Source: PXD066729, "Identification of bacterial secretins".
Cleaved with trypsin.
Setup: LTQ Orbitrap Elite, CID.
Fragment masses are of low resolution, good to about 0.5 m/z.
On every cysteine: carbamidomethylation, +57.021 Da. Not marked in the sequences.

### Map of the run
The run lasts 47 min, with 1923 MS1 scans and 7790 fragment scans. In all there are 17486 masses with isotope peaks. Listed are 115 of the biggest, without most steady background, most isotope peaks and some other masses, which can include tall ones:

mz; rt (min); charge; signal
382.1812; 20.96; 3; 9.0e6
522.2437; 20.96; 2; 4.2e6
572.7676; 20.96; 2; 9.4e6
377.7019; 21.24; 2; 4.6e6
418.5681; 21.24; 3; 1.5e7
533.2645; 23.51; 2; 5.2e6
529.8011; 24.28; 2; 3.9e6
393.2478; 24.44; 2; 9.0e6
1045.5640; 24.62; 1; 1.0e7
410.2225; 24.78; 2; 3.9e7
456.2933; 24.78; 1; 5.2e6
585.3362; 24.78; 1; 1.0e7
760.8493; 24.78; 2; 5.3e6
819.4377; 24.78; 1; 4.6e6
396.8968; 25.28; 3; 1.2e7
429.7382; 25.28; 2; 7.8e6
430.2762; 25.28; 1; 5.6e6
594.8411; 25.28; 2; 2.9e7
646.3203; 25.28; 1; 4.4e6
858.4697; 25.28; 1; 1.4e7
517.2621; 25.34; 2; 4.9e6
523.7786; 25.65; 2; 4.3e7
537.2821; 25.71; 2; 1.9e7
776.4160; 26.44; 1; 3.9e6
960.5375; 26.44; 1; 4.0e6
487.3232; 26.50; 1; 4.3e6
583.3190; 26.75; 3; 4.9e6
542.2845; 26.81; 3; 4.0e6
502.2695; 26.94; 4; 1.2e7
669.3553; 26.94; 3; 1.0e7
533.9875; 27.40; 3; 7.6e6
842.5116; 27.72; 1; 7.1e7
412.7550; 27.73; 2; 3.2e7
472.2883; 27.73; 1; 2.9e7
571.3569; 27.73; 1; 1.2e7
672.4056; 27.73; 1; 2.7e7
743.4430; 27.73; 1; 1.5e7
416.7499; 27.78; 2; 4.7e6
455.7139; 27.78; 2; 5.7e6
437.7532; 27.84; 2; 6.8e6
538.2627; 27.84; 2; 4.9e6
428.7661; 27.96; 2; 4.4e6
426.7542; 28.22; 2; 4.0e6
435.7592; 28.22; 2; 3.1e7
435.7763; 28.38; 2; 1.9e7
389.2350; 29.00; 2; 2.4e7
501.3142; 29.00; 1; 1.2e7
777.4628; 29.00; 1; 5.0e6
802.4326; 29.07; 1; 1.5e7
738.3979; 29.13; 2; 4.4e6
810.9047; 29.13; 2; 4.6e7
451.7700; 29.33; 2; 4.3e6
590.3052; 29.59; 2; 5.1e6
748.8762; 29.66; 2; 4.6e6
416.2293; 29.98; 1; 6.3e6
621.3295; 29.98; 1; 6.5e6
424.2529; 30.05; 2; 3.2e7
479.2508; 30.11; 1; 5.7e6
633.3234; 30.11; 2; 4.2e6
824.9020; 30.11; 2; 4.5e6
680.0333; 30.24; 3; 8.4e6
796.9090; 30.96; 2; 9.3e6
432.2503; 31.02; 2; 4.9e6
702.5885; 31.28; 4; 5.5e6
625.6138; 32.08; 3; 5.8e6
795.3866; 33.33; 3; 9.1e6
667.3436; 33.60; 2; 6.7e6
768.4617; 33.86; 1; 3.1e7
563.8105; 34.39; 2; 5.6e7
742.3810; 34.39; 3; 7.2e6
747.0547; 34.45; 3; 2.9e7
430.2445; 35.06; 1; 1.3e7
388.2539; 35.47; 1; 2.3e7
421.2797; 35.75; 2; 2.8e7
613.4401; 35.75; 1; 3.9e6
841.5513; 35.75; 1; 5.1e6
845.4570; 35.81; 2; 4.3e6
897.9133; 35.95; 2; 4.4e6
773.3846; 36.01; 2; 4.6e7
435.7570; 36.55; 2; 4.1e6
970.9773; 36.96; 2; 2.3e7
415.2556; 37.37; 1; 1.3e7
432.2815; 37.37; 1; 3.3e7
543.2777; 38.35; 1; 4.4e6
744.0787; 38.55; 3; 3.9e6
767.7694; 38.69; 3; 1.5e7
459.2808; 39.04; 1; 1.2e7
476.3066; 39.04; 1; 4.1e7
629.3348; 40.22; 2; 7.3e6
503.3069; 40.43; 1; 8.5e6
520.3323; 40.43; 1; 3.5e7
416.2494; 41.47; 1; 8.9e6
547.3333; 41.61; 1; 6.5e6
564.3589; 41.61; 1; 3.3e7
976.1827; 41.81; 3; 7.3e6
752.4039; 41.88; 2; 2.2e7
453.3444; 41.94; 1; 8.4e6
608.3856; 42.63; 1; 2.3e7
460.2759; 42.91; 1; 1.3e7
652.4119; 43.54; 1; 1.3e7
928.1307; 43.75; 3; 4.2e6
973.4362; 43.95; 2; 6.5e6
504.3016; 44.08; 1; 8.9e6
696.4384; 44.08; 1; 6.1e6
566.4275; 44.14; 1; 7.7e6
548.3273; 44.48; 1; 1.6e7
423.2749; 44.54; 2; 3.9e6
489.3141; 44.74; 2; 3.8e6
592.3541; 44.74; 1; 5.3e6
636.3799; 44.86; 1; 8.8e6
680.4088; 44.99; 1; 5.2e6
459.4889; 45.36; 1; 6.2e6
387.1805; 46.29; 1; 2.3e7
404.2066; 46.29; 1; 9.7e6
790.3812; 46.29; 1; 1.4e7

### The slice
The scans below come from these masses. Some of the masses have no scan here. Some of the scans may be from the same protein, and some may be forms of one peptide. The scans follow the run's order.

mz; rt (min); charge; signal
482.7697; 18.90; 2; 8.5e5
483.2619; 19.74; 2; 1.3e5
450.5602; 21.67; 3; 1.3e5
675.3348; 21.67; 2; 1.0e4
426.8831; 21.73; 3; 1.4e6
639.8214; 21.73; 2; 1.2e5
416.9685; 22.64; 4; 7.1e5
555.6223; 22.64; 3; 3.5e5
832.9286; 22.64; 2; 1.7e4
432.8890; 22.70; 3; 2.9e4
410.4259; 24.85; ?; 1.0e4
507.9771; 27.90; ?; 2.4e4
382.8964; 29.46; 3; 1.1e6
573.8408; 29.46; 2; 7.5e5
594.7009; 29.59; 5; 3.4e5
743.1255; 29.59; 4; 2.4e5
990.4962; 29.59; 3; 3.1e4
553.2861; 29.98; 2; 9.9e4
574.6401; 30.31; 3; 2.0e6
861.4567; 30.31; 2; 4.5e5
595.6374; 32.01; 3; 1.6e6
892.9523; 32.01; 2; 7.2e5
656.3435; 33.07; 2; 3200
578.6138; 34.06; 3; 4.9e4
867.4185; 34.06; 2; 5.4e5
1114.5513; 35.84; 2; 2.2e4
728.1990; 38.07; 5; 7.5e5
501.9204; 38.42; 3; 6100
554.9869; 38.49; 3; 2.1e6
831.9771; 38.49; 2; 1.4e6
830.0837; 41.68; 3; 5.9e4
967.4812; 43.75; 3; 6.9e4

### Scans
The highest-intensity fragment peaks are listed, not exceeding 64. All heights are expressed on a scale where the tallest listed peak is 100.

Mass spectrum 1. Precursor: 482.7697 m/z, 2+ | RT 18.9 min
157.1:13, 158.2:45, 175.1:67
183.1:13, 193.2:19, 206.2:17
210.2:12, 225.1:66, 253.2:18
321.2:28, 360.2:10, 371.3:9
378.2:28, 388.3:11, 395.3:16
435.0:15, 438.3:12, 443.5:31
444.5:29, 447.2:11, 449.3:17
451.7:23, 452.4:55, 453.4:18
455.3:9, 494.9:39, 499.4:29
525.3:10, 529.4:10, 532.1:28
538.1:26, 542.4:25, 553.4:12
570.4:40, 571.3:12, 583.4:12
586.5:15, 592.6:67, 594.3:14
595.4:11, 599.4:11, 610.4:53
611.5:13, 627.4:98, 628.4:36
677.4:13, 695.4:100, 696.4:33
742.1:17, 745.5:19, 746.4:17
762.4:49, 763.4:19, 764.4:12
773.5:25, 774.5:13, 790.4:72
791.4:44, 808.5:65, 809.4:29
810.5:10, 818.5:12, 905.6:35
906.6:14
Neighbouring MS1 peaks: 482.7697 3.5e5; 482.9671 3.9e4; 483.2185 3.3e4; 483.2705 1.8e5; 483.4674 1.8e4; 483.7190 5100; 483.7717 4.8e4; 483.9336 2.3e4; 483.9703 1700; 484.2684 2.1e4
Ranked matches:
1. RLTQAGYR (99%)
Protein: M18 family aminopeptidase (MXAN_2382, Q1D9S1, Myxococcus xanthus)
Ion assignments: {"157.1": "y1-H2O", "175.1": "y1", "253.2": "b2-NH3", "371.3": "b3", "378.2": "y3-NH3", "395.3": "y3", "499.4": "b4", "542.4": "a5", "553.4": "b5-NH3", "570.4": "b5", "571.3": "b5 isotope", "594.3": "y5", "599.4": "a6", "627.4": "b6", "628.4": "b6 isotope", "677.4": "y6-H2O", "695.4": "y6", "696.4": "y6 isotope", "773.5": "b7-NH3", "774.5": "b7-NH3 isotope", "790.4": "b7", "791.4": "b7 isotope", "808.5": "y7", "809.4": "y7 isotope"}

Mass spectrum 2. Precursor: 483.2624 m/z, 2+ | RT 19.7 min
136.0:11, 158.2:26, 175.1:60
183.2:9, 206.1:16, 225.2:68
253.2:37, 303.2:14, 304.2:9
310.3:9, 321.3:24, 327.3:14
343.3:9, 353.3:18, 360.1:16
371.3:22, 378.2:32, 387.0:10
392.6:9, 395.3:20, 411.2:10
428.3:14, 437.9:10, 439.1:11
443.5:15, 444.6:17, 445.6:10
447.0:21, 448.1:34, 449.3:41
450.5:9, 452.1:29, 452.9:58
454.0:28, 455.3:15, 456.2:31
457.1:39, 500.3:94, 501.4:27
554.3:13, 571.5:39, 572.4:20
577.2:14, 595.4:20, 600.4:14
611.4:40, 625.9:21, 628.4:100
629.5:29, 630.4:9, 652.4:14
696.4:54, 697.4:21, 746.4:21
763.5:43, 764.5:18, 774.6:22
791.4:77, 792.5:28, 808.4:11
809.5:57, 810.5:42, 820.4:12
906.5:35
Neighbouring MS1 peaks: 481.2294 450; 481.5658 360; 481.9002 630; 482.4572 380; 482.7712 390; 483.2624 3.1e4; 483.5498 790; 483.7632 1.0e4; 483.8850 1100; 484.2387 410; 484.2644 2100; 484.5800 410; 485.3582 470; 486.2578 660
Against scan 1, this peptide measures about 0.99 Da heavier. Recurring here: scan 1's b3, y1 and y3.
Ranked matches:
1. RLTQ(+0.98)AGYR (99%)
Protein: M18 family aminopeptidase (MXAN_2382, Q1D9S1, Myxococcus xanthus)
Ion assignments: {"136.0": "Imm-Y", "175.1": "y1", "253.2": "b2-NH3", "343.3": "a3", "353.3": "b3-H2O", "371.3": "b3", "395.3": "y3", "500.3": "b4", "501.4": "b4 isotope", "554.3": "b5-NH3", "571.5": "b5", "595.4": "y5", "600.4": "a6", "628.4": "b6", "629.5": "b6 isotope", "696.4": "y6", "697.4": "y6 isotope", "791.4": "b7", "792.5": "b7 isotope", "809.5": "y7"}

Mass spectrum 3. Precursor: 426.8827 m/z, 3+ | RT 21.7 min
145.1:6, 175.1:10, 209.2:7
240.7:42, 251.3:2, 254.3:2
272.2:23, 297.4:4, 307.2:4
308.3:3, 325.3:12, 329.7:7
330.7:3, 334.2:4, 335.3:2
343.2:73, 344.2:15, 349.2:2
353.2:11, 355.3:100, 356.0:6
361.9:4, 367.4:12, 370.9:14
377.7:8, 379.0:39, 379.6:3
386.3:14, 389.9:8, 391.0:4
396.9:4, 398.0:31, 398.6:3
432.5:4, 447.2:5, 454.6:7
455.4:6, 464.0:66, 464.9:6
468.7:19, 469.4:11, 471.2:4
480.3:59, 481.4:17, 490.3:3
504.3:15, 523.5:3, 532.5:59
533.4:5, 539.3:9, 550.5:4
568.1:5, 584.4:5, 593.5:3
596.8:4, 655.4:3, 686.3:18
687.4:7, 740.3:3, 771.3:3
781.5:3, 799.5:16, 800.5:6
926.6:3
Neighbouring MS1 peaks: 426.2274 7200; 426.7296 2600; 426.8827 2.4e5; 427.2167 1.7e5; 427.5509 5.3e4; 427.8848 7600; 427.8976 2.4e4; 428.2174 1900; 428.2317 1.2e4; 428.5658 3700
Ranked matches:
1. SGAHGEFLHAPR (99%)
Protein: M18 family aminopeptidase (MXAN_2382, Q1D9S1, Myxococcus xanthus)
Ion assignments: {"145.1": "b2", "175.1": "y1", "240.7": "y4++", "272.2": "y2", "325.3": "y3-H2O", "343.2": "y3", "353.2": "b4", "355.3": "y9+++", "370.9": "y6++", "379.0": "y10+++", "398.0": "y11+++", "464.0": "y8++", "468.7": "b9++", "480.3": "y4", "481.4": "y4 isotope", "504.3": "b10++", "532.5": "y9++", "539.3": "b6", "593.5": "y5", "686.3": "b7", "687.4": "b7 isotope", "799.5": "b8", "800.5": "b8 isotope", "926.6": "y8"}

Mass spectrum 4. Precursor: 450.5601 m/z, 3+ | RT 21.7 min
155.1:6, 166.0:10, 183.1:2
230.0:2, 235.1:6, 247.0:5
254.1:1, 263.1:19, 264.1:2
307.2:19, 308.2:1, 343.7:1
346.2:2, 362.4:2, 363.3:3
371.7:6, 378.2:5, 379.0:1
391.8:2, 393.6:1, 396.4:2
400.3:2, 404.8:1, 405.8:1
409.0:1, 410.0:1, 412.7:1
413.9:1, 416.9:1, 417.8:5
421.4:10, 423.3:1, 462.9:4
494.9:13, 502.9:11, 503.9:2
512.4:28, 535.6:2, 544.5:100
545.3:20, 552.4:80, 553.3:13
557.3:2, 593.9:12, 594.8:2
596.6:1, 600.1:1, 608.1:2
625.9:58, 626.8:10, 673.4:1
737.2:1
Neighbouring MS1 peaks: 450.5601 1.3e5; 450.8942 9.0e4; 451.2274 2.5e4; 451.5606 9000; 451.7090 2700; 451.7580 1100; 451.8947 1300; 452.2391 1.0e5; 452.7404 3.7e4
Ranked matches:
1. VM(+31.99)VM(+15.99)VEGRPQR (90%)
Protein: M18 family aminopeptidase (MXAN_2382, Q1D9S1, Myxococcus xanthus)
Ion assignments: {"235.1": "a2", "263.1": "b2", "307.2": "y5++", "362.4": "b3", "371.7": "y6++", "400.3": "y3", "417.8": "y10+++", "421.4": "y7++", "494.9": "y8++", "544.5": "y9++", "625.9": "y10++"}

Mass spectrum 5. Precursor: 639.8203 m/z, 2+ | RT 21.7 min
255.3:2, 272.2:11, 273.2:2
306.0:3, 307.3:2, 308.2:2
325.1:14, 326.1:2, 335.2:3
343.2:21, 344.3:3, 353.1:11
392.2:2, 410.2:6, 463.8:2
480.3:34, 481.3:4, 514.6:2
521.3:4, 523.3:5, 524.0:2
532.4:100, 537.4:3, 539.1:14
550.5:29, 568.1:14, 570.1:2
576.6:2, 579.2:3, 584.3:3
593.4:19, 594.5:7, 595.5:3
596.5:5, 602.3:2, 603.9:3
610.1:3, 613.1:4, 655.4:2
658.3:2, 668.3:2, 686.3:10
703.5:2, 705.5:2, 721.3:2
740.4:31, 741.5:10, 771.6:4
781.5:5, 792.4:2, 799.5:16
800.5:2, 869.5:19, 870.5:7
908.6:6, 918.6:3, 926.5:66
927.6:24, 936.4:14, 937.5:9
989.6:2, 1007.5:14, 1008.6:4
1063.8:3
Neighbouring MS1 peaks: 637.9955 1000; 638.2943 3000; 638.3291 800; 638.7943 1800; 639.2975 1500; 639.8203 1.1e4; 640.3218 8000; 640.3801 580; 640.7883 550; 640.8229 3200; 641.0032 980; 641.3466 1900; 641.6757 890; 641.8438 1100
Same neutral mass as scan 3, in a different charge state and at about the same time. Recurring here: scan 3's b8, y2, y3, y4, y5, y8, y8++ and y9++.
Ranked matches:
1. SGAHGEFLHAPR (99%)
Protein: M18 family aminopeptidase (MXAN_2382, Q1D9S1, Myxococcus xanthus)
Ion assignments: {"272.2": "y2", "325.1": "a4", "335.2": "b4-H2O", "343.2": "y3", "353.1": "b4", "392.2": "b5-H2O", "410.2": "b5", "463.8": "y8++", "480.3": "y4", "481.3": "y4 isotope", "521.3": "b6-H2O", "532.4": "y9++", "539.1": "b6", "568.1": "y10++", "593.4": "y5", "594.5": "y5 isotope", "658.3": "a7", "668.3": "b7-H2O", "686.3": "b7", "740.4": "y6", "741.5": "y6 isotope", "799.5": "b8", "800.5": "b8 isotope", "869.5": "y7", "870.5": "y7 isotope", "926.5": "y8", "927.6": "y8 isotope", "936.4": "b9", "937.5": "b9 isotope", "1007.5": "b10", "1008.6": "b10 isotope"}

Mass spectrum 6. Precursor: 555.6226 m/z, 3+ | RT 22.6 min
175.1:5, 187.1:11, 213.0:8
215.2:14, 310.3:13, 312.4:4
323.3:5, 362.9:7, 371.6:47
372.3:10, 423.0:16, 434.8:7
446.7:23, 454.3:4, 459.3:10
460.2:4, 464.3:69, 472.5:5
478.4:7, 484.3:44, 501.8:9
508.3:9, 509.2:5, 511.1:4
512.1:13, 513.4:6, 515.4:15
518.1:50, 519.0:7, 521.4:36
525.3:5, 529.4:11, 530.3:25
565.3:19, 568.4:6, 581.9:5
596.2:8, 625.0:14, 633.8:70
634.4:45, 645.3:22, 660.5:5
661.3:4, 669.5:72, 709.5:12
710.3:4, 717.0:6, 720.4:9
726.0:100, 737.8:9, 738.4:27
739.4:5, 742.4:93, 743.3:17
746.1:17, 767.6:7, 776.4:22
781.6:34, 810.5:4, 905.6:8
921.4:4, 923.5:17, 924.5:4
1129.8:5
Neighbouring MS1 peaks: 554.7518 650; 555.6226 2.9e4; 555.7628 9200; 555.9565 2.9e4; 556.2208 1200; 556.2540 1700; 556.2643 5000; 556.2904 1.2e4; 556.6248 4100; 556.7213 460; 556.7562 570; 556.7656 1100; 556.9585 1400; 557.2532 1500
Ranked matches:
1. LTLAHSDGKPDAFHR (99%)
Protein: M18 family aminopeptidase (MXAN_2382, Q1D9S1, Myxococcus xanthus)
Ion assignments: {"175.1": "y1", "187.1": "a2", "215.2": "b2", "310.3": "b3-H2O or y8+++", "323.3": "y5++", "371.6": "y6++", "423.0": "y11+++", "446.7": "y12+++", "459.3": "y3", "464.3": "y8++", "484.3": "y13+++", "501.8": "b10-H2O++", "508.3": "a5", "511.1": "b10++", "518.1": "y14+++", "530.3": "y4", "565.3": "y10++", "568.4": "b11++", "625.0": "y11-H2O++", "633.8": "y11++", "645.3": "y5", "660.5": "y12-H2O++", "669.5": "y12++", "717.0": "y13-H2O++", "720.4": "b7-H2O", "726.0": "y13++", "738.4": "b7", "739.4": "b7 isotope", "742.4": "y6", "743.3": "y6 isotope", "746.1": "b14++", "776.4": "y14++", "923.5": "b9", "924.5": "b9 isotope"}

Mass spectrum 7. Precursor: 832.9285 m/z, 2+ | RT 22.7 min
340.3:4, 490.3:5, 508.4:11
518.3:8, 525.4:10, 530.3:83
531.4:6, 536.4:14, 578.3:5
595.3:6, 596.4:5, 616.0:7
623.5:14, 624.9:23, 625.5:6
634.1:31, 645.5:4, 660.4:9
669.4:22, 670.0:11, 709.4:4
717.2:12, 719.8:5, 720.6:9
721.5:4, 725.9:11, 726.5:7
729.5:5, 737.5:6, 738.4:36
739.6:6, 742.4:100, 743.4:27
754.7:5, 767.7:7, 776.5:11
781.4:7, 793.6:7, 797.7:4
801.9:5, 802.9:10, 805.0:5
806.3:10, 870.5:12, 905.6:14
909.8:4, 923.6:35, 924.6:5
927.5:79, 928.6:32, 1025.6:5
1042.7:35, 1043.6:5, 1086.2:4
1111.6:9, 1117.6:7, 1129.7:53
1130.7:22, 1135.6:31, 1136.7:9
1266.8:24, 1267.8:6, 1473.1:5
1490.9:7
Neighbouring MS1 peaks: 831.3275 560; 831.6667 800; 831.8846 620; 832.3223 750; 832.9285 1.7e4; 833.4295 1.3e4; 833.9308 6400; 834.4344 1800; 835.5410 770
The same neutral mass as scan 6, at another charge and at about the same time. Recurring here: scan 6's b9, y4, y5, y6, y11++, y12++, y13++ and y14++.
Ranked matches:
1. LTLAHSDGKPDAFHR (99%)
Protein: M18 family aminopeptidase (MXAN_2382, Q1D9S1, Myxococcus xanthus)
Ion assignments: {"508.4": "a5", "518.3": "b5-H2O", "530.3": "y4", "531.4": "y4 isotope", "536.4": "b5", "623.5": "b6", "624.9": "y11-H2O++", "634.1": "y11++", "645.5": "y5", "660.4": "y12-H2O++", "669.4": "y12++", "725.9": "y13++", "738.4": "b7", "739.6": "b7 isotope", "742.4": "y6", "743.4": "y6 isotope", "776.5": "y14++", "870.5": "y7", "905.6": "b9-H2O", "923.6": "b9", "924.6": "b9 isotope", "927.5": "y8", "928.6": "y8 isotope", "1025.6": "y9-NH3", "1042.7": "y9", "1043.6": "y9 isotope", "1111.6": "y10-H2O", "1117.6": "b11-H2O", "1129.7": "y10", "1130.7": "y10 isotope", "1135.6": "b11", "1136.7": "b11 isotope", "1266.8": "y11", "1267.8": "y11 isotope", "1490.9": "b14"}

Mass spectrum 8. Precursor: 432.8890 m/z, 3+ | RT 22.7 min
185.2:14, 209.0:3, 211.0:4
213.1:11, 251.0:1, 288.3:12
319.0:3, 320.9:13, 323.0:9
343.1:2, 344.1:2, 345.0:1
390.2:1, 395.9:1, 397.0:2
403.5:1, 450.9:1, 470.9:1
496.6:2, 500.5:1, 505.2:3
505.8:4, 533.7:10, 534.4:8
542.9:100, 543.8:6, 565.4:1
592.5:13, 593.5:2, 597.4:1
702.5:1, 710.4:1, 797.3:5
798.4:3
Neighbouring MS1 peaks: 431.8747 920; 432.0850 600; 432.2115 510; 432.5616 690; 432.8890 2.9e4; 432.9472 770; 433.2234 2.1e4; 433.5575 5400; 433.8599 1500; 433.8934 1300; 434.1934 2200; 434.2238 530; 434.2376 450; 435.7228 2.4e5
Ranked matches:
1. LVGSHTDSPN(+0.98)LR (99%)
Protein: M18 family aminopeptidase (MXAN_2382, Q1D9S1, Myxococcus xanthus)
Ion assignments: {"185.2": "a2", "213.1": "b2", "288.3": "y2", "533.7": "y10-H2O++", "542.9": "y10++", "592.5": "y11++", "797.3": "b8", "798.4": "b8 isotope"}

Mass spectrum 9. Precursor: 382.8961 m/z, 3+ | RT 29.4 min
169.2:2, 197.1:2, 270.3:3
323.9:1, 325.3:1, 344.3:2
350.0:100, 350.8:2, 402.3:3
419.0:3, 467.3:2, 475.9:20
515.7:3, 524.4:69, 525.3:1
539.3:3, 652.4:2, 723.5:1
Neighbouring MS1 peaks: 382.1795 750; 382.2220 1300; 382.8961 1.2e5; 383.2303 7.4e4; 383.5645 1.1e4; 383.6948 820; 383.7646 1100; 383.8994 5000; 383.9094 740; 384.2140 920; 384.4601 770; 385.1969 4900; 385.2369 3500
Ranked matches:
1. VPNLAIHLNR (99%)
Protein: M18 family aminopeptidase (MXAN_2382, Q1D9S1, Myxococcus xanthus)
Ion assignments: {"270.3": "y4++", "350.0": "y9+++", "402.3": "y3", "419.0": "y7++", "475.9": "y8++", "524.4": "y9++", "539.3": "y4", "652.4": "y5", "723.5": "y6"}

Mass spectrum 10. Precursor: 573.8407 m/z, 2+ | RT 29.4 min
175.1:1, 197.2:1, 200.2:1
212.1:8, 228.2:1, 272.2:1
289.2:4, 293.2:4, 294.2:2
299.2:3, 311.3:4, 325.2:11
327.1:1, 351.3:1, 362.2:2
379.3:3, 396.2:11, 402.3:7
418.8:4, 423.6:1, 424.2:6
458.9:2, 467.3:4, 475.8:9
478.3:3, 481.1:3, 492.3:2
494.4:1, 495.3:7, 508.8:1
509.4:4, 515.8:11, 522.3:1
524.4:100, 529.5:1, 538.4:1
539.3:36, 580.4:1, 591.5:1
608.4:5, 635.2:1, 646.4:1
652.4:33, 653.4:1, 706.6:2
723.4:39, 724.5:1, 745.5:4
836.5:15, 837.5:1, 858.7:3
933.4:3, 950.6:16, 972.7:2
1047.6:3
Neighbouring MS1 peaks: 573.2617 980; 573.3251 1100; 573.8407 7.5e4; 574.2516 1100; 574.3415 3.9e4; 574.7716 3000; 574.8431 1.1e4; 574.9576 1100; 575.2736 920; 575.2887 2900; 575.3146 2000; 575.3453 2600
Same neutral mass as scan 9, in a different charge state and at about the same time. Recurring here: scan 9's y3, y4, y5, y6, y7++, y8++ and y9++.
Ranked matches:
1. VPNLAIHLNR (99%)
Protein: M18 family aminopeptidase (MXAN_2382, Q1D9S1, Myxococcus xanthus)
Ion assignments: {"175.1": "y1", "289.2": "y2", "293.2": "b3-H2O", "311.3": "b3", "396.2": "a4", "402.3": "y3", "418.8": "y7++", "424.2": "b4", "467.3": "a5", "475.8": "y8++", "478.3": "b5-NH3", "495.3": "b5", "524.4": "y9++", "539.3": "y4", "608.4": "b6", "652.4": "y5", "653.4": "y5 isotope", "723.4": "y6", "724.5": "y6 isotope", "745.5": "b7", "836.5": "y7", "837.5": "y7 isotope", "858.7": "b8", "950.6": "y8", "972.7": "b9", "1047.6": "y9"}

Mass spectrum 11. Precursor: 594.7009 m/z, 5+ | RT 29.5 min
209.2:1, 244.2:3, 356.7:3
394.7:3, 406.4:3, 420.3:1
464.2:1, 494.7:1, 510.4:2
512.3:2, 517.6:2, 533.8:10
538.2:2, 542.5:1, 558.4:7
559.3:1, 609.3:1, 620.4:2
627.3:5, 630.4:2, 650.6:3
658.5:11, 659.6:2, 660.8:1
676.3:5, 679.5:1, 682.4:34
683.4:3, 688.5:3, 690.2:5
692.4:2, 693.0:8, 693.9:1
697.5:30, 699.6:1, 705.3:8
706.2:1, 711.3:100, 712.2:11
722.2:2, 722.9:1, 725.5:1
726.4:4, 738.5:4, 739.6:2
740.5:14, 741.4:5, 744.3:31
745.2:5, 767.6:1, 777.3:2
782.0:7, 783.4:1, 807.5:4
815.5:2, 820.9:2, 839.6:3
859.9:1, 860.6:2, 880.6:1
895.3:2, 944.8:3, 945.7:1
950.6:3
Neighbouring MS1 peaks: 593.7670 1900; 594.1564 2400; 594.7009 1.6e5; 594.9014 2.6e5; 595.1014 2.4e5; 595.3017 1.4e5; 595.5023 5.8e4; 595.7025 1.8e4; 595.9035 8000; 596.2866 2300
Ranked matches:
1. AIAHSFLVSADM(+15.99)AHAIHPNYPSLHEPK (98%)
Protein: M18 family aminopeptidase (MXAN_2382, Q1D9S1, Myxococcus xanthus)
Ion assignments: {"244.2": "y2", "627.3": "b6", "658.5": "y17+++", "682.4": "y18+++", "692.4": "y6-H2O", "705.3": "y19-H2O+++", "711.3": "y19+++", "740.5": "b7", "741.4": "b7 isotope", "744.3": "y20+++", "807.5": "y7", "839.6": "b8"}

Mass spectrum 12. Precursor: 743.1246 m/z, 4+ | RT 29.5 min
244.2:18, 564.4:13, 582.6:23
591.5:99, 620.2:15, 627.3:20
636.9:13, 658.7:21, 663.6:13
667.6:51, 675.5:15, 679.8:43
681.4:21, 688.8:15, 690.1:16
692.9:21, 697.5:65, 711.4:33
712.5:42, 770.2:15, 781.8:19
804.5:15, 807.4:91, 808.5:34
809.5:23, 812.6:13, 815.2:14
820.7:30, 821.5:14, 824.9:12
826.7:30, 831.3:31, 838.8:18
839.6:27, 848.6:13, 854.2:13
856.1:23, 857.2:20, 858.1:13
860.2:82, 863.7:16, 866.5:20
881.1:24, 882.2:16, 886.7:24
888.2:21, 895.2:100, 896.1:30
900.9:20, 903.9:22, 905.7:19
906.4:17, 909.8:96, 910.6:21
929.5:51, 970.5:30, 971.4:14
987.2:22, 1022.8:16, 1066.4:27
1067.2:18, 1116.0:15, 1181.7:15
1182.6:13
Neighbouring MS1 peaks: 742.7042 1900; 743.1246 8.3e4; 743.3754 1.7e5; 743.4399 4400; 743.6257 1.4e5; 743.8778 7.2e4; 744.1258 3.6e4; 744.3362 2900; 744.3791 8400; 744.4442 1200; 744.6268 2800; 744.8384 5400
The same neutral mass as scan 11, at another charge and at about the same time. Shared peaks include that scan's b6, b8, y2, y7 and y19+++.
Ranked matches:
1. AIAHSFLVSADM(+15.99)AHAIHPNYPSLHEPK (98%)
Protein: M18 family aminopeptidase (MXAN_2382, Q1D9S1, Myxococcus xanthus)
Ion assignments: {"244.2": "y2", "591.5": "y10++", "620.2": "y16+++", "627.3": "b6", "667.6": "b19+++", "711.4": "y19+++", "770.2": "b15++", "807.4": "y7", "808.5": "y7 isotope", "820.7": "y14++ or b23+++", "826.7": "b16++", "839.6": "b8", "856.1": "y15++", "895.2": "b17++", "905.7": "y24+++", "909.8": "b25+++", "929.5": "y16++", "970.5": "y8", "971.4": "y8 isotope", "987.2": "y17++", "1022.8": "y18++", "1116.0": "y20++", "1181.7": "y10", "1182.6": "y10 isotope"}

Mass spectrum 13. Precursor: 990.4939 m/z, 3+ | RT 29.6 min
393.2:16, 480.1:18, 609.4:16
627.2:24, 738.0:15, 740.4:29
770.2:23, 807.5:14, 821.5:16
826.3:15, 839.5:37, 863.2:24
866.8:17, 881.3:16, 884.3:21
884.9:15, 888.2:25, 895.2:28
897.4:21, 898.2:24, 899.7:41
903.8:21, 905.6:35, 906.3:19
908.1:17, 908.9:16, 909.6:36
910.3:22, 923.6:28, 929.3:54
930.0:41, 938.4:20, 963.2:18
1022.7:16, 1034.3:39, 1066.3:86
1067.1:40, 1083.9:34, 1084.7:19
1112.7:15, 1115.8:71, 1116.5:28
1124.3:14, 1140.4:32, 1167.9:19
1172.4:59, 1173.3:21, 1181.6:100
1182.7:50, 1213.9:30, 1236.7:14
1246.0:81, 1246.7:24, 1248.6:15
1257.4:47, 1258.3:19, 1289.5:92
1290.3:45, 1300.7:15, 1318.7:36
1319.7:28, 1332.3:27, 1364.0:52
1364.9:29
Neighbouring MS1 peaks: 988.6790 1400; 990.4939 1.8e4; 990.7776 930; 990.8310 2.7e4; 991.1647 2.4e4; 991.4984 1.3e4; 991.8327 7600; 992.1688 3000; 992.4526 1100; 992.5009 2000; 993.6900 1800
Same neutral mass as scan 11, in a different charge state and at about the same time. Shared peaks include scan 11's b6, b7, b8 and y7.
Ranked matches:
1. AIAHSFLVSADM(+15.99)AHAIHPNYPSLHEPK (98%)
Protein: M18 family aminopeptidase (MXAN_2382, Q1D9S1, Myxococcus xanthus)
Ion assignments: {"393.2": "b4", "480.1": "b5", "609.4": "b6-H2O", "627.2": "b6", "740.4": "b7", "770.2": "b15++", "807.5": "y7", "821.5": "b8-H2O", "826.3": "b16++", "839.5": "b8", "866.8": "b24+++", "895.2": "b17++", "905.6": "y24+++", "909.6": "b25+++", "929.3": "y25+++ or y16++", "1022.7": "y18++", "1066.3": "y19++", "1112.7": "b11", "1115.8": "y20++", "1172.4": "y21++", "1181.6": "y10", "1182.7": "y10 isotope", "1246.0": "y22++", "1289.5": "y23++", "1300.7": "y11-H2O", "1318.7": "y11", "1319.7": "y11 isotope", "1364.0": "b25++"}

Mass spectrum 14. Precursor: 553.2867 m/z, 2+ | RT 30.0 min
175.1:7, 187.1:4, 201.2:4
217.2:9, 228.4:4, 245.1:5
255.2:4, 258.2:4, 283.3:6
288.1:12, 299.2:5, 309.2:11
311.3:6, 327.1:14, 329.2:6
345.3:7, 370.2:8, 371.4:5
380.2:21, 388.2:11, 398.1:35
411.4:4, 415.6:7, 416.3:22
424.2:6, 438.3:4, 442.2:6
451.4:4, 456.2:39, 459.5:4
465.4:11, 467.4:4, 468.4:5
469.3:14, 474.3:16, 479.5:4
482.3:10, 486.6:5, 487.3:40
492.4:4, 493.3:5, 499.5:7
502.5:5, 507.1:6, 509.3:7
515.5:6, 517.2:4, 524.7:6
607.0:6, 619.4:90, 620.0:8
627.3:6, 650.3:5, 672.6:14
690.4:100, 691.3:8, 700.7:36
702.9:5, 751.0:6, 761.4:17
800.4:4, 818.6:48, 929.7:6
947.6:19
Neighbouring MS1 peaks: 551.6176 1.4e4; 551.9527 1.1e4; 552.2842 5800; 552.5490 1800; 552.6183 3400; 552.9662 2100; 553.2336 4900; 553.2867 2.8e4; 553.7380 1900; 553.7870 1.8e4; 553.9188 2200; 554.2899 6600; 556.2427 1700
Ranked matches:
1. SAQ(+0.98)GAASPFLR (99%)
Protein: M18 family aminopeptidase (MXAN_2382, Q1D9S1, Myxococcus xanthus)
Ion assignments: {"175.1": "y1", "288.1": "b3", "327.1": "b4-H2O", "345.3": "b4", "388.2": "a5", "398.1": "b5-H2O", "416.3": "b5", "465.4": "y9-H2O++", "469.3": "b6-H2O", "474.3": "y9++", "487.3": "b6", "515.5": "y4-NH3", "619.4": "y5", "690.4": "y6", "691.3": "y6 isotope", "761.4": "y7", "818.6": "y8", "929.7": "y9-H2O", "947.6": "y9"}

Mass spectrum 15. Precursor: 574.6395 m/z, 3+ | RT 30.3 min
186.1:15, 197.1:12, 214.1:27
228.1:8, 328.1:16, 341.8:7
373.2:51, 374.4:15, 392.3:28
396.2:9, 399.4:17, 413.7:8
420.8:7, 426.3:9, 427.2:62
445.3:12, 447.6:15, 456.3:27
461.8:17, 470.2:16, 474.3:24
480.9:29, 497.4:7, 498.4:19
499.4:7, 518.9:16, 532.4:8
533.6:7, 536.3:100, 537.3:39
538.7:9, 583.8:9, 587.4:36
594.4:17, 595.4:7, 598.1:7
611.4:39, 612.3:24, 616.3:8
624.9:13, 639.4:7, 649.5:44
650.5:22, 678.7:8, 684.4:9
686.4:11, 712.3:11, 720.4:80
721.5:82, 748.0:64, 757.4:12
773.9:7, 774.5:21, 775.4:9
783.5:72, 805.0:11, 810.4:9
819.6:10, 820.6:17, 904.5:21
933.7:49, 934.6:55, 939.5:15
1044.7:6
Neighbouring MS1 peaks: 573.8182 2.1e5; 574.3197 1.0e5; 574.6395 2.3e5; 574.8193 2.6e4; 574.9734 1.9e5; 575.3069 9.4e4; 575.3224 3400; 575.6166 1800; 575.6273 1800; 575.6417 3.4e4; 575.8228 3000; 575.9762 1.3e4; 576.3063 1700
Ranked matches:
1. LNAQEHM(+15.99)VPVLGLER (99%)
Protein: M18 family aminopeptidase (MXAN_2382, Q1D9S1, Myxococcus xanthus)
Ion assignments: {"228.1": "b2", "392.3": "y7++", "420.8": "b7++", "427.2": "b4", "456.3": "y4-H2O", "470.2": "b8++", "474.3": "y4", "518.9": "b9++", "583.8": "y10++", "587.4": "y5", "624.9": "b11++", "639.4": "y11-H2O++", "686.4": "y6", "712.3": "y12++", "748.0": "y13++", "774.5": "b14++", "783.5": "y7", "805.0": "y14++", "939.5": "b8"}

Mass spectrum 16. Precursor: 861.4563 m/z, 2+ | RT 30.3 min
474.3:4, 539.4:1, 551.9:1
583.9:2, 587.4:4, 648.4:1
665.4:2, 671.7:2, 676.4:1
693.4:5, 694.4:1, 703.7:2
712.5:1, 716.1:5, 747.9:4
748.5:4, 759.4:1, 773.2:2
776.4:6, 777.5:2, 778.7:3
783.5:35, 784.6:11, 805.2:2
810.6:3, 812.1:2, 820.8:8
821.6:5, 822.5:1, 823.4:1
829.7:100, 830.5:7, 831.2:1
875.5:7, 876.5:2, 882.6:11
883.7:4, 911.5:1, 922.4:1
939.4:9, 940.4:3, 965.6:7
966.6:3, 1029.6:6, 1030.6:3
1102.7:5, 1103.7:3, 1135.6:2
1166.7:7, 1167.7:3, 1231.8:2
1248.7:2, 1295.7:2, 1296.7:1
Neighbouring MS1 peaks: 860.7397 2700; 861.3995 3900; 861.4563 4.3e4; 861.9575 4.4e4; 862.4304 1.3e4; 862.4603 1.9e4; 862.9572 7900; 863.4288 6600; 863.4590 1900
The same neutral mass as scan 15, in a different charge state and at about the same time. Recurring here: scan 15's b8, y4, y5, y7 and y13++.
Ranked matches:
1. LNAQEHM(+15.99)VPVLGLER (99%)
Protein: M18 family aminopeptidase (MXAN_2382, Q1D9S1, Myxococcus xanthus)
Ion assignments: {"474.3": "y4", "587.4": "y5", "665.4": "a6", "676.4": "b6-NH3", "693.4": "b6", "694.4": "b6 isotope", "747.9": "y13++", "783.5": "y7", "784.6": "y7 isotope", "882.6": "y8", "883.7": "y8 isotope", "939.4": "b8", "940.4": "b8 isotope", "1029.6": "y9", "1030.6": "y9 isotope", "1135.6": "b10", "1166.7": "y10", "1167.7": "y10 isotope", "1248.7": "b11", "1295.7": "y11", "1296.7": "y11 isotope"}

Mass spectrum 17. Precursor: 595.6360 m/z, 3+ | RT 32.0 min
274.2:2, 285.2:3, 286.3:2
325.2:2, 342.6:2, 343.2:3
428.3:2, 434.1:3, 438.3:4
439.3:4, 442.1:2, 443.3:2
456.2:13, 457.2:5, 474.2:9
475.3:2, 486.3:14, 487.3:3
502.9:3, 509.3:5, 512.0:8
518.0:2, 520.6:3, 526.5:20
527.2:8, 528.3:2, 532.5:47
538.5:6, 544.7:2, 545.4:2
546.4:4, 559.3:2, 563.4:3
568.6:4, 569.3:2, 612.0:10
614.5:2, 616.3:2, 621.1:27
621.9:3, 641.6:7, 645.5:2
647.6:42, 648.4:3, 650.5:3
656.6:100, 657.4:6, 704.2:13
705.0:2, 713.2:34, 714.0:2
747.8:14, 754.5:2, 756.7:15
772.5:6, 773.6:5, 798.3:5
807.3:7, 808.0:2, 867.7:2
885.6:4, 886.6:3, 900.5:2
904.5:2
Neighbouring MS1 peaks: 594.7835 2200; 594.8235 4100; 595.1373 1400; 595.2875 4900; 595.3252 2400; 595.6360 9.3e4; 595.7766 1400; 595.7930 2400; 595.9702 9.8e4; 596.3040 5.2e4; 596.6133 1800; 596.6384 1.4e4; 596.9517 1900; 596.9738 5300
Ranked matches:
1. GDTSIAAFHLGTQPVDR (99%)
Protein: M18 family aminopeptidase (MXAN_2382, Q1D9S1, Myxococcus xanthus)
Ion assignments: {"456.2": "b5-H2O", "457.2": "b5-H2O isotope", "474.2": "b5", "475.3": "b5 isotope", "486.3": "y4", "487.3": "y4 isotope", "512.0": "y9++", "532.5": "y15-H2O+++", "545.4": "b6", "612.0": "y11-H2O++", "614.5": "y5", "616.3": "b7", "621.1": "y11++", "647.6": "y12-H2O++", "650.5": "b13++", "656.6": "y12++", "704.2": "y13-H2O++", "713.2": "y13++", "756.7": "y14++", "772.5": "y7", "900.5": "b9"}

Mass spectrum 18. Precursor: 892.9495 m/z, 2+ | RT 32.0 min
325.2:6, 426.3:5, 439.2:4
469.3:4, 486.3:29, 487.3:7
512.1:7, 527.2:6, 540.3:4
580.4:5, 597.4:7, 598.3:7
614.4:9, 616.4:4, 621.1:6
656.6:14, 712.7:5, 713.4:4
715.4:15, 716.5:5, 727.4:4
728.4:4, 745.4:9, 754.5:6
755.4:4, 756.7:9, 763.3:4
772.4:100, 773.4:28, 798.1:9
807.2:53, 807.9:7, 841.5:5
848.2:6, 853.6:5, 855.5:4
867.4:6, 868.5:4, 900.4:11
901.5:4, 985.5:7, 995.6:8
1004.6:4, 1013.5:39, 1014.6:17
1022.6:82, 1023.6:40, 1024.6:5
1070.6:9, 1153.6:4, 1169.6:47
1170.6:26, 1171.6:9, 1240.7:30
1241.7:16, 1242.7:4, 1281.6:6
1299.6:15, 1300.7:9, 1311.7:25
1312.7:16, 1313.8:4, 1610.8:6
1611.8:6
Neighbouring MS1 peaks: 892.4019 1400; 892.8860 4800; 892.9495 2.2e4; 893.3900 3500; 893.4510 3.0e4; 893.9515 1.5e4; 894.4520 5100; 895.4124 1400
The same neutral mass as scan 17, at another charge and at about the same time. Shared peaks include scan 17's b7, b9, y4, y5, y7, y11++, y12++ and y14++.
Ranked matches:
1. GDTSIAAFHLGTQPVDR (99%)
Protein: M18 family aminopeptidase (MXAN_2382, Q1D9S1, Myxococcus xanthus)
Ion assignments: {"469.3": "y4-NH3", "486.3": "y4", "487.3": "y4 isotope", "527.2": "b6-H2O", "597.4": "y5-NH3", "598.3": "b7-H2O", "614.4": "y5", "616.4": "b7", "621.1": "y11++", "656.6": "y12++", "715.4": "y6", "716.5": "y6 isotope", "745.4": "b8-H2O", "754.5": "y7-H2O", "756.7": "y14++", "763.3": "b8", "772.4": "y7", "773.4": "y7 isotope", "798.1": "y15-H2O++", "807.2": "y15++", "855.5": "y16-H2O++", "900.4": "b9", "901.5": "b9 isotope", "985.5": "a10", "995.6": "b10-H2O", "1004.6": "y9-H2O", "1013.5": "b10", "1014.6": "b10 isotope", "1022.6": "y9", "1023.6": "y9 isotope", "1070.6": "b11", "1153.6": "b12-H2O", "1169.6": "y10", "1170.6": "y10 isotope", "1171.6": "b12", "1240.7": "y11", "1241.7": "y11 isotope", "1281.6": "b13-H2O", "1299.6": "b13", "1300.7": "b13 isotope", "1311.7": "y12", "1312.7": "y12 isotope", "1610.8": "b16", "1611.8": "b16 isotope"}

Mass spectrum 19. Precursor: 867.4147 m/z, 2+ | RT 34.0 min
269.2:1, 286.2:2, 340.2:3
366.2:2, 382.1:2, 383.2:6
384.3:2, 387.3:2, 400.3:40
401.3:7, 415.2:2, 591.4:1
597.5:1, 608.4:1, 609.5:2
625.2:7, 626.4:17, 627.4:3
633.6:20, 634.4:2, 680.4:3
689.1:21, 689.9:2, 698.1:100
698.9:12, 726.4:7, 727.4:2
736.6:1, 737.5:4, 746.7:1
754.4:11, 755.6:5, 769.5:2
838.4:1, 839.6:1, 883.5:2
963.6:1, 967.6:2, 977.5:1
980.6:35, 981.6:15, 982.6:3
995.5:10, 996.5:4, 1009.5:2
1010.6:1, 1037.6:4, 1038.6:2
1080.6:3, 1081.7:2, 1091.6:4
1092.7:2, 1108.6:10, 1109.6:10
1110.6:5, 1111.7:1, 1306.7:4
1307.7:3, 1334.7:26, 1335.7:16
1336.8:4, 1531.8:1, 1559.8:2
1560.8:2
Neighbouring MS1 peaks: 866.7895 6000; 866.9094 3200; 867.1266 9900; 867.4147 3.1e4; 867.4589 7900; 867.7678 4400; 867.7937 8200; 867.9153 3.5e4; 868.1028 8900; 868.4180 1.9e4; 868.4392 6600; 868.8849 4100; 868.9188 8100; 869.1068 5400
Ranked matches:
1. (-17.03)-QLDEREPWAPEPGAR (99%)
Protein: M18 family aminopeptidase (MXAN_2382, Q1D9S1, Myxococcus xanthus)
Ion assignments: {"340.2": "b3", "383.2": "y4-NH3", "384.3": "y4-NH3 isotope", "400.3": "y4", "401.3": "y4 isotope", "609.5": "y6-NH3", "625.2": "b5", "626.4": "y6", "627.4": "y6 isotope", "633.6": "y11++", "680.4": "y7-NH3", "689.1": "y12-H2O++", "698.1": "y12++", "726.4": "a6", "754.4": "b6", "980.6": "y9", "981.6": "y9 isotope", "1037.6": "b8", "1038.6": "b8 isotope", "1080.6": "a9", "1108.6": "b9", "1109.6": "y10", "1110.6": "y10 isotope", "1306.7": "a11", "1334.7": "b11", "1335.7": "b11 isotope", "1559.8": "b14", "1560.8": "b14 isotope"}

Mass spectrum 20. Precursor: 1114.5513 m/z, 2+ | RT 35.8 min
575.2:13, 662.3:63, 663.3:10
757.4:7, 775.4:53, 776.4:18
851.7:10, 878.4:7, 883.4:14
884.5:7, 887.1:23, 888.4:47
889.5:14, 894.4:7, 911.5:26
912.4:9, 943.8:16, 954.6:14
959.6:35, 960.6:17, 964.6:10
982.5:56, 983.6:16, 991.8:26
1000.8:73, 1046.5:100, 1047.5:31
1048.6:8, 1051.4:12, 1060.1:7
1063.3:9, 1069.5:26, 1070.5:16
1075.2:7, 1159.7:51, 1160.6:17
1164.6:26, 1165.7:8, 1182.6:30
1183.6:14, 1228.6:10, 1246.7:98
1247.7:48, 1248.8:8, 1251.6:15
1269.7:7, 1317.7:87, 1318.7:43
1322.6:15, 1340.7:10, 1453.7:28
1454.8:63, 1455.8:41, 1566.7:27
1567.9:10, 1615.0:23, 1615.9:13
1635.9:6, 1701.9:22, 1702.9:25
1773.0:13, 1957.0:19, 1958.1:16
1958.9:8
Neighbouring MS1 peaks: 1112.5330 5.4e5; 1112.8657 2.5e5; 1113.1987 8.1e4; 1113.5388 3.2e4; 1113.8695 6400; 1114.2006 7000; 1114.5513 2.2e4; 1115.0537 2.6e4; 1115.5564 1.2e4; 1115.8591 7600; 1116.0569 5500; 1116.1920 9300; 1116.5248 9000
Ranked matches:
1. LDNLASCHASLSALLSSSEPR (99%)
Protein: M18 family aminopeptidase (MXAN_2382, Q1D9S1, Myxococcus xanthus)
Ion assignments: {"575.2": "y5", "662.3": "y6", "663.3": "y6 isotope", "775.4": "y7", "776.4": "y7 isotope", "851.7": "y16++", "883.4": "a8", "887.1": "y17++", "888.4": "y8", "889.5": "y8 isotope", "894.4": "b8-NH3", "911.5": "b8", "912.4": "b8 isotope", "943.8": "y18++", "959.6": "y9", "960.6": "y9 isotope", "964.6": "b9-H2O", "982.5": "b9", "983.6": "b9 isotope", "1000.8": "y19++", "1046.5": "y10", "1047.5": "y10 isotope", "1051.4": "b10-H2O", "1069.5": "b10", "1070.5": "b10 isotope", "1159.7": "y11", "1160.6": "y11 isotope", "1164.6": "b11-H2O", "1165.7": "b11-H2O isotope", "1182.6": "b11", "1183.6": "b11 isotope", "1246.7": "y12", "1247.7": "y12 isotope", "1251.6": "b12-H2O", "1269.7": "b12", "1317.7": "y13", "1318.7": "y13 isotope", "1322.6": "b13-H2O", "1340.7": "b13", "1453.7": "b14", "1454.8": "y14", "1455.8": "y14 isotope", "1566.7": "b15", "1567.9": "b15 isotope", "1615.0": "y15", "1615.9": "y15 isotope", "1635.9": "b16-H2O", "1701.9": "y16", "1702.9": "y16 isotope", "1773.0": "y17", "1957.0": "b19", "1958.1": "b19 isotope"}

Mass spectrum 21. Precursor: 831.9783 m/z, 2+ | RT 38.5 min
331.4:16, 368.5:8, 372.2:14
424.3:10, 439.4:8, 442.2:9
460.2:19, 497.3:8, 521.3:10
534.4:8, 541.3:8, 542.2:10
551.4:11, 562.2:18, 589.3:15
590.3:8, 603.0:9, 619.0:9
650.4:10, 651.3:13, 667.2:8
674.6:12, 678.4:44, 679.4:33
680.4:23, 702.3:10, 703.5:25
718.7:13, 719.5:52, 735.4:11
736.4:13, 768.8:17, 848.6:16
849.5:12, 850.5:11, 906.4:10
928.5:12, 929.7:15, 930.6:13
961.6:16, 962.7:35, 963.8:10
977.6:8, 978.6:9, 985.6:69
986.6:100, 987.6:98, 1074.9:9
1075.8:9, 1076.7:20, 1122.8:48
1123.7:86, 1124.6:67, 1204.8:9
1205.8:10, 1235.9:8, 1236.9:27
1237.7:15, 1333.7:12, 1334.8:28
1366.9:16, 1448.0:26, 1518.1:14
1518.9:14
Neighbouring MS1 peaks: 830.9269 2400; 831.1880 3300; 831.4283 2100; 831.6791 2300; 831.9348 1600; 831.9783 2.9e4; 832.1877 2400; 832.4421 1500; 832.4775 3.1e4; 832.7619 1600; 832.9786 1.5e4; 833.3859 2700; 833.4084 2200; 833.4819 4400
Ranked matches:
1. AGVAELHGLLLEELAK (99%)
Protein: M18 family aminopeptidase (MXAN_2382, Q1D9S1, Myxococcus xanthus)
Ion assignments: {"331.4": "y3", "368.5": "b8++", "460.2": "y4", "541.3": "b6", "562.2": "y10++", "589.3": "y5", "590.3": "y5 isotope", "650.4": "a7", "678.4": "b7", "702.3": "y6", "718.7": "y13++", "735.4": "b8", "848.6": "b9", "928.5": "y8", "961.6": "b10", "985.6": "y9", "1074.9": "b11", "1122.8": "y10", "1235.9": "y11"}

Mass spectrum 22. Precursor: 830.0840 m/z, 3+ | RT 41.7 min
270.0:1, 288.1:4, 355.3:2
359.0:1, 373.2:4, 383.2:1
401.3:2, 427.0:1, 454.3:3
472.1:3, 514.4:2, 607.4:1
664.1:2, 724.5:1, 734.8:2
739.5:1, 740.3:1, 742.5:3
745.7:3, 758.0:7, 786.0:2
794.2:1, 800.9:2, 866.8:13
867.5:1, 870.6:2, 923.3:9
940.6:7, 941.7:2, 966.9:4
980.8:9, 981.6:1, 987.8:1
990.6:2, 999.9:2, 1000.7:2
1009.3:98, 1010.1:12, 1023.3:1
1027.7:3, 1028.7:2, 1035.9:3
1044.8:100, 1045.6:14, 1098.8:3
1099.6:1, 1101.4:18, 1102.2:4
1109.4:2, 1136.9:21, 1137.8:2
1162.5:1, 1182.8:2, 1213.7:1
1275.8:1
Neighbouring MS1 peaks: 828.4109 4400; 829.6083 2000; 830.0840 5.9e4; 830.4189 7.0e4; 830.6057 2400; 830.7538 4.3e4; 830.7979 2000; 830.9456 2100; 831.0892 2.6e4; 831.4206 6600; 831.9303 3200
Ranked matches:
1. TDALAGDLLEYIDASPTPYHAVR (99%)
Protein: M18 family aminopeptidase (MXAN_2382, Q1D9S1, Myxococcus xanthus)
Ion assignments: {"288.1": "b3", "373.2": "a4", "401.3": "b4", "454.3": "b5-H2O", "664.1": "y12++", "742.5": "y6", "745.7": "y13++", "800.9": "y14-H2O++", "866.8": "y15++", "923.3": "y16++", "940.6": "y8", "941.7": "y8 isotope", "980.8": "y17++", "1009.3": "y18++", "1027.7": "y9", "1028.7": "y9 isotope", "1044.8": "y19++", "1098.8": "y10", "1099.6": "y10 isotope", "1101.4": "y20++", "1136.9": "y21++"}

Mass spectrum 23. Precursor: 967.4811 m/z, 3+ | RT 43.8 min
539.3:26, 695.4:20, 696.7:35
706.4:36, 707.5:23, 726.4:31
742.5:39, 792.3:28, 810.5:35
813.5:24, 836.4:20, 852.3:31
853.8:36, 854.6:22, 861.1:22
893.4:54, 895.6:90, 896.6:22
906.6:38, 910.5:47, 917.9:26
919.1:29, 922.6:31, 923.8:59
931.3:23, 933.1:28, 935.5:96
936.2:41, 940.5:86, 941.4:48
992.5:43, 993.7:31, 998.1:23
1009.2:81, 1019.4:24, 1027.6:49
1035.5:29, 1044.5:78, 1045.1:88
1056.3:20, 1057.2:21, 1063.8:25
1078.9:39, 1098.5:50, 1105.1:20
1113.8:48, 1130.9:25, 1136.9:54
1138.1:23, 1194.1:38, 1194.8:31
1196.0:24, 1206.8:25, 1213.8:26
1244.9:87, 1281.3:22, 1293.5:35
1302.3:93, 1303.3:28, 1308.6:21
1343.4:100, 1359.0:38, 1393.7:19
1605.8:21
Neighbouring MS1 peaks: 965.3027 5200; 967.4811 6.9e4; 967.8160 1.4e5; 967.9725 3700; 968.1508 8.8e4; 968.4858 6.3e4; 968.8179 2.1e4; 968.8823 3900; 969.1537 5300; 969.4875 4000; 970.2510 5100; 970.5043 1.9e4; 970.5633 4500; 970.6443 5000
Compared with scan 22, this peptide measures about 412.19 Da heavier. Shared peaks include that scan's y6, y8, y9, y10, y18++, y19++ and y21++.
Ranked matches:
1. SPIDTDALAGDLLEYIDASPTPYHAVR (99%)
Protein: M18 family aminopeptidase (MXAN_2382, Q1D9S1, Myxococcus xanthus)
Ion assignments: {"696.7": "y19+++", "706.4": "b14++", "742.5": "y6", "940.5": "y8", "1009.2": "y18++", "1027.6": "y9", "1035.5": "y19-H2O++", "1044.5": "y19++", "1056.3": "b11", "1098.5": "y10", "1136.9": "y21++", "1194.1": "y22++", "1244.9": "y23++", "1302.3": "y24++", "1308.6": "y12-H2O", "1359.0": "y25++", "1393.7": "b14-H2O"}

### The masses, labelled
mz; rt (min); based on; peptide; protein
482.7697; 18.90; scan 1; RLTQAGYR; M18 family aminopeptidase (Q1D9S1)
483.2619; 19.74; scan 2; RLTQ(+0.98)AGYR; M18 family aminopeptidase (Q1D9S1)
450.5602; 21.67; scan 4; VM(+31.99)VM(+15.99)VEGRPQR; M18 family aminopeptidase (Q1D9S1)
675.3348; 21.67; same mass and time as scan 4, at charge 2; VM(+31.99)VM(+15.99)VEGRPQR; M18 family aminopeptidase (Q1D9S1)
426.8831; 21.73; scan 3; SGAHGEFLHAPR; M18 family aminopeptidase (Q1D9S1)
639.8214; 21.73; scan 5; SGAHGEFLHAPR; M18 family aminopeptidase (Q1D9S1)
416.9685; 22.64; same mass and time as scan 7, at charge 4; LTLAHSDGKPDAFHR; M18 family aminopeptidase (Q1D9S1)
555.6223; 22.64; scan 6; LTLAHSDGKPDAFHR; M18 family aminopeptidase (Q1D9S1)
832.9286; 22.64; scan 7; LTLAHSDGKPDAFHR; M18 family aminopeptidase (Q1D9S1)
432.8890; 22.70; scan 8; LVGSHTDSPN(+0.98)LR; M18 family aminopeptidase (Q1D9S1)
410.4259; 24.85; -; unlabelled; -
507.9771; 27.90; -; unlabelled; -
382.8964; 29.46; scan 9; VPNLAIHLNR; M18 family aminopeptidase (Q1D9S1)
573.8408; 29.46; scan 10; VPNLAIHLNR; M18 family aminopeptidase (Q1D9S1)
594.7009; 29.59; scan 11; AIAHSFLVSADM(+15.99)AHAIHPNYPSLHEPK; M18 family aminopeptidase (Q1D9S1)
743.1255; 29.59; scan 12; AIAHSFLVSADM(+15.99)AHAIHPNYPSLHEPK; M18 family aminopeptidase (Q1D9S1)
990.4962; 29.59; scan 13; AIAHSFLVSADM(+15.99)AHAIHPNYPSLHEPK; M18 family aminopeptidase (Q1D9S1)
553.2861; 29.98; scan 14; SAQ(+0.98)GAASPFLR; M18 family aminopeptidase (Q1D9S1)
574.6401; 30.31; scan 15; LNAQEHM(+15.99)VPVLGLER; M18 family aminopeptidase (Q1D9S1)
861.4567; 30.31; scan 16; LNAQEHM(+15.99)VPVLGLER; M18 family aminopeptidase (Q1D9S1)
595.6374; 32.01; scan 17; GDTSIAAFHLGTQPVDR; M18 family aminopeptidase (Q1D9S1)
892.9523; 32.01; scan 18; GDTSIAAFHLGTQPVDR; M18 family aminopeptidase (Q1D9S1)
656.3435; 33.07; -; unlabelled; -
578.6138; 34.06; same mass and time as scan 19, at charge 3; (-17.03)-QLDEREPWAPEPGAR; M18 family aminopeptidase (Q1D9S1)
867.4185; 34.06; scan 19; (-17.03)-QLDEREPWAPEPGAR; M18 family aminopeptidase (Q1D9S1)
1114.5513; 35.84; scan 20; LDNLASCHASLSALLSSSEPR; M18 family aminopeptidase (Q1D9S1)
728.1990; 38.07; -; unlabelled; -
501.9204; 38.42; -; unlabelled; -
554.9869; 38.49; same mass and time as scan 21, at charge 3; AGVAELHGLLLEELAK; M18 family aminopeptidase (Q1D9S1)
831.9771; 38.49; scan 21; AGVAELHGLLLEELAK; M18 family aminopeptidase (Q1D9S1)
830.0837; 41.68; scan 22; TDALAGDLLEYIDASPTPYHAVR; M18 family aminopeptidase (Q1D9S1)
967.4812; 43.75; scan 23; SPIDTDALAGDLLEYIDASPTPYHAVR; M18 family aminopeptidase (Q1D9S1)

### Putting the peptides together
- Scans 1, 2, 3, 4, 5, 6, 7, 8, 9, 10, 11, 12, 13, 14, 15, 16, 17, 18, 19, 20, 21, 22 and 23: 15 peptides of M18 family aminopeptidase (MXAN_2382, Q1D9S1, Myxococcus xanthus). These scans cover residues 15-41, 46-68, 74-90, 95-106, 145-155, 167-176, 185-215, 241-273, 291-301 and 307-348 of its 450 residues.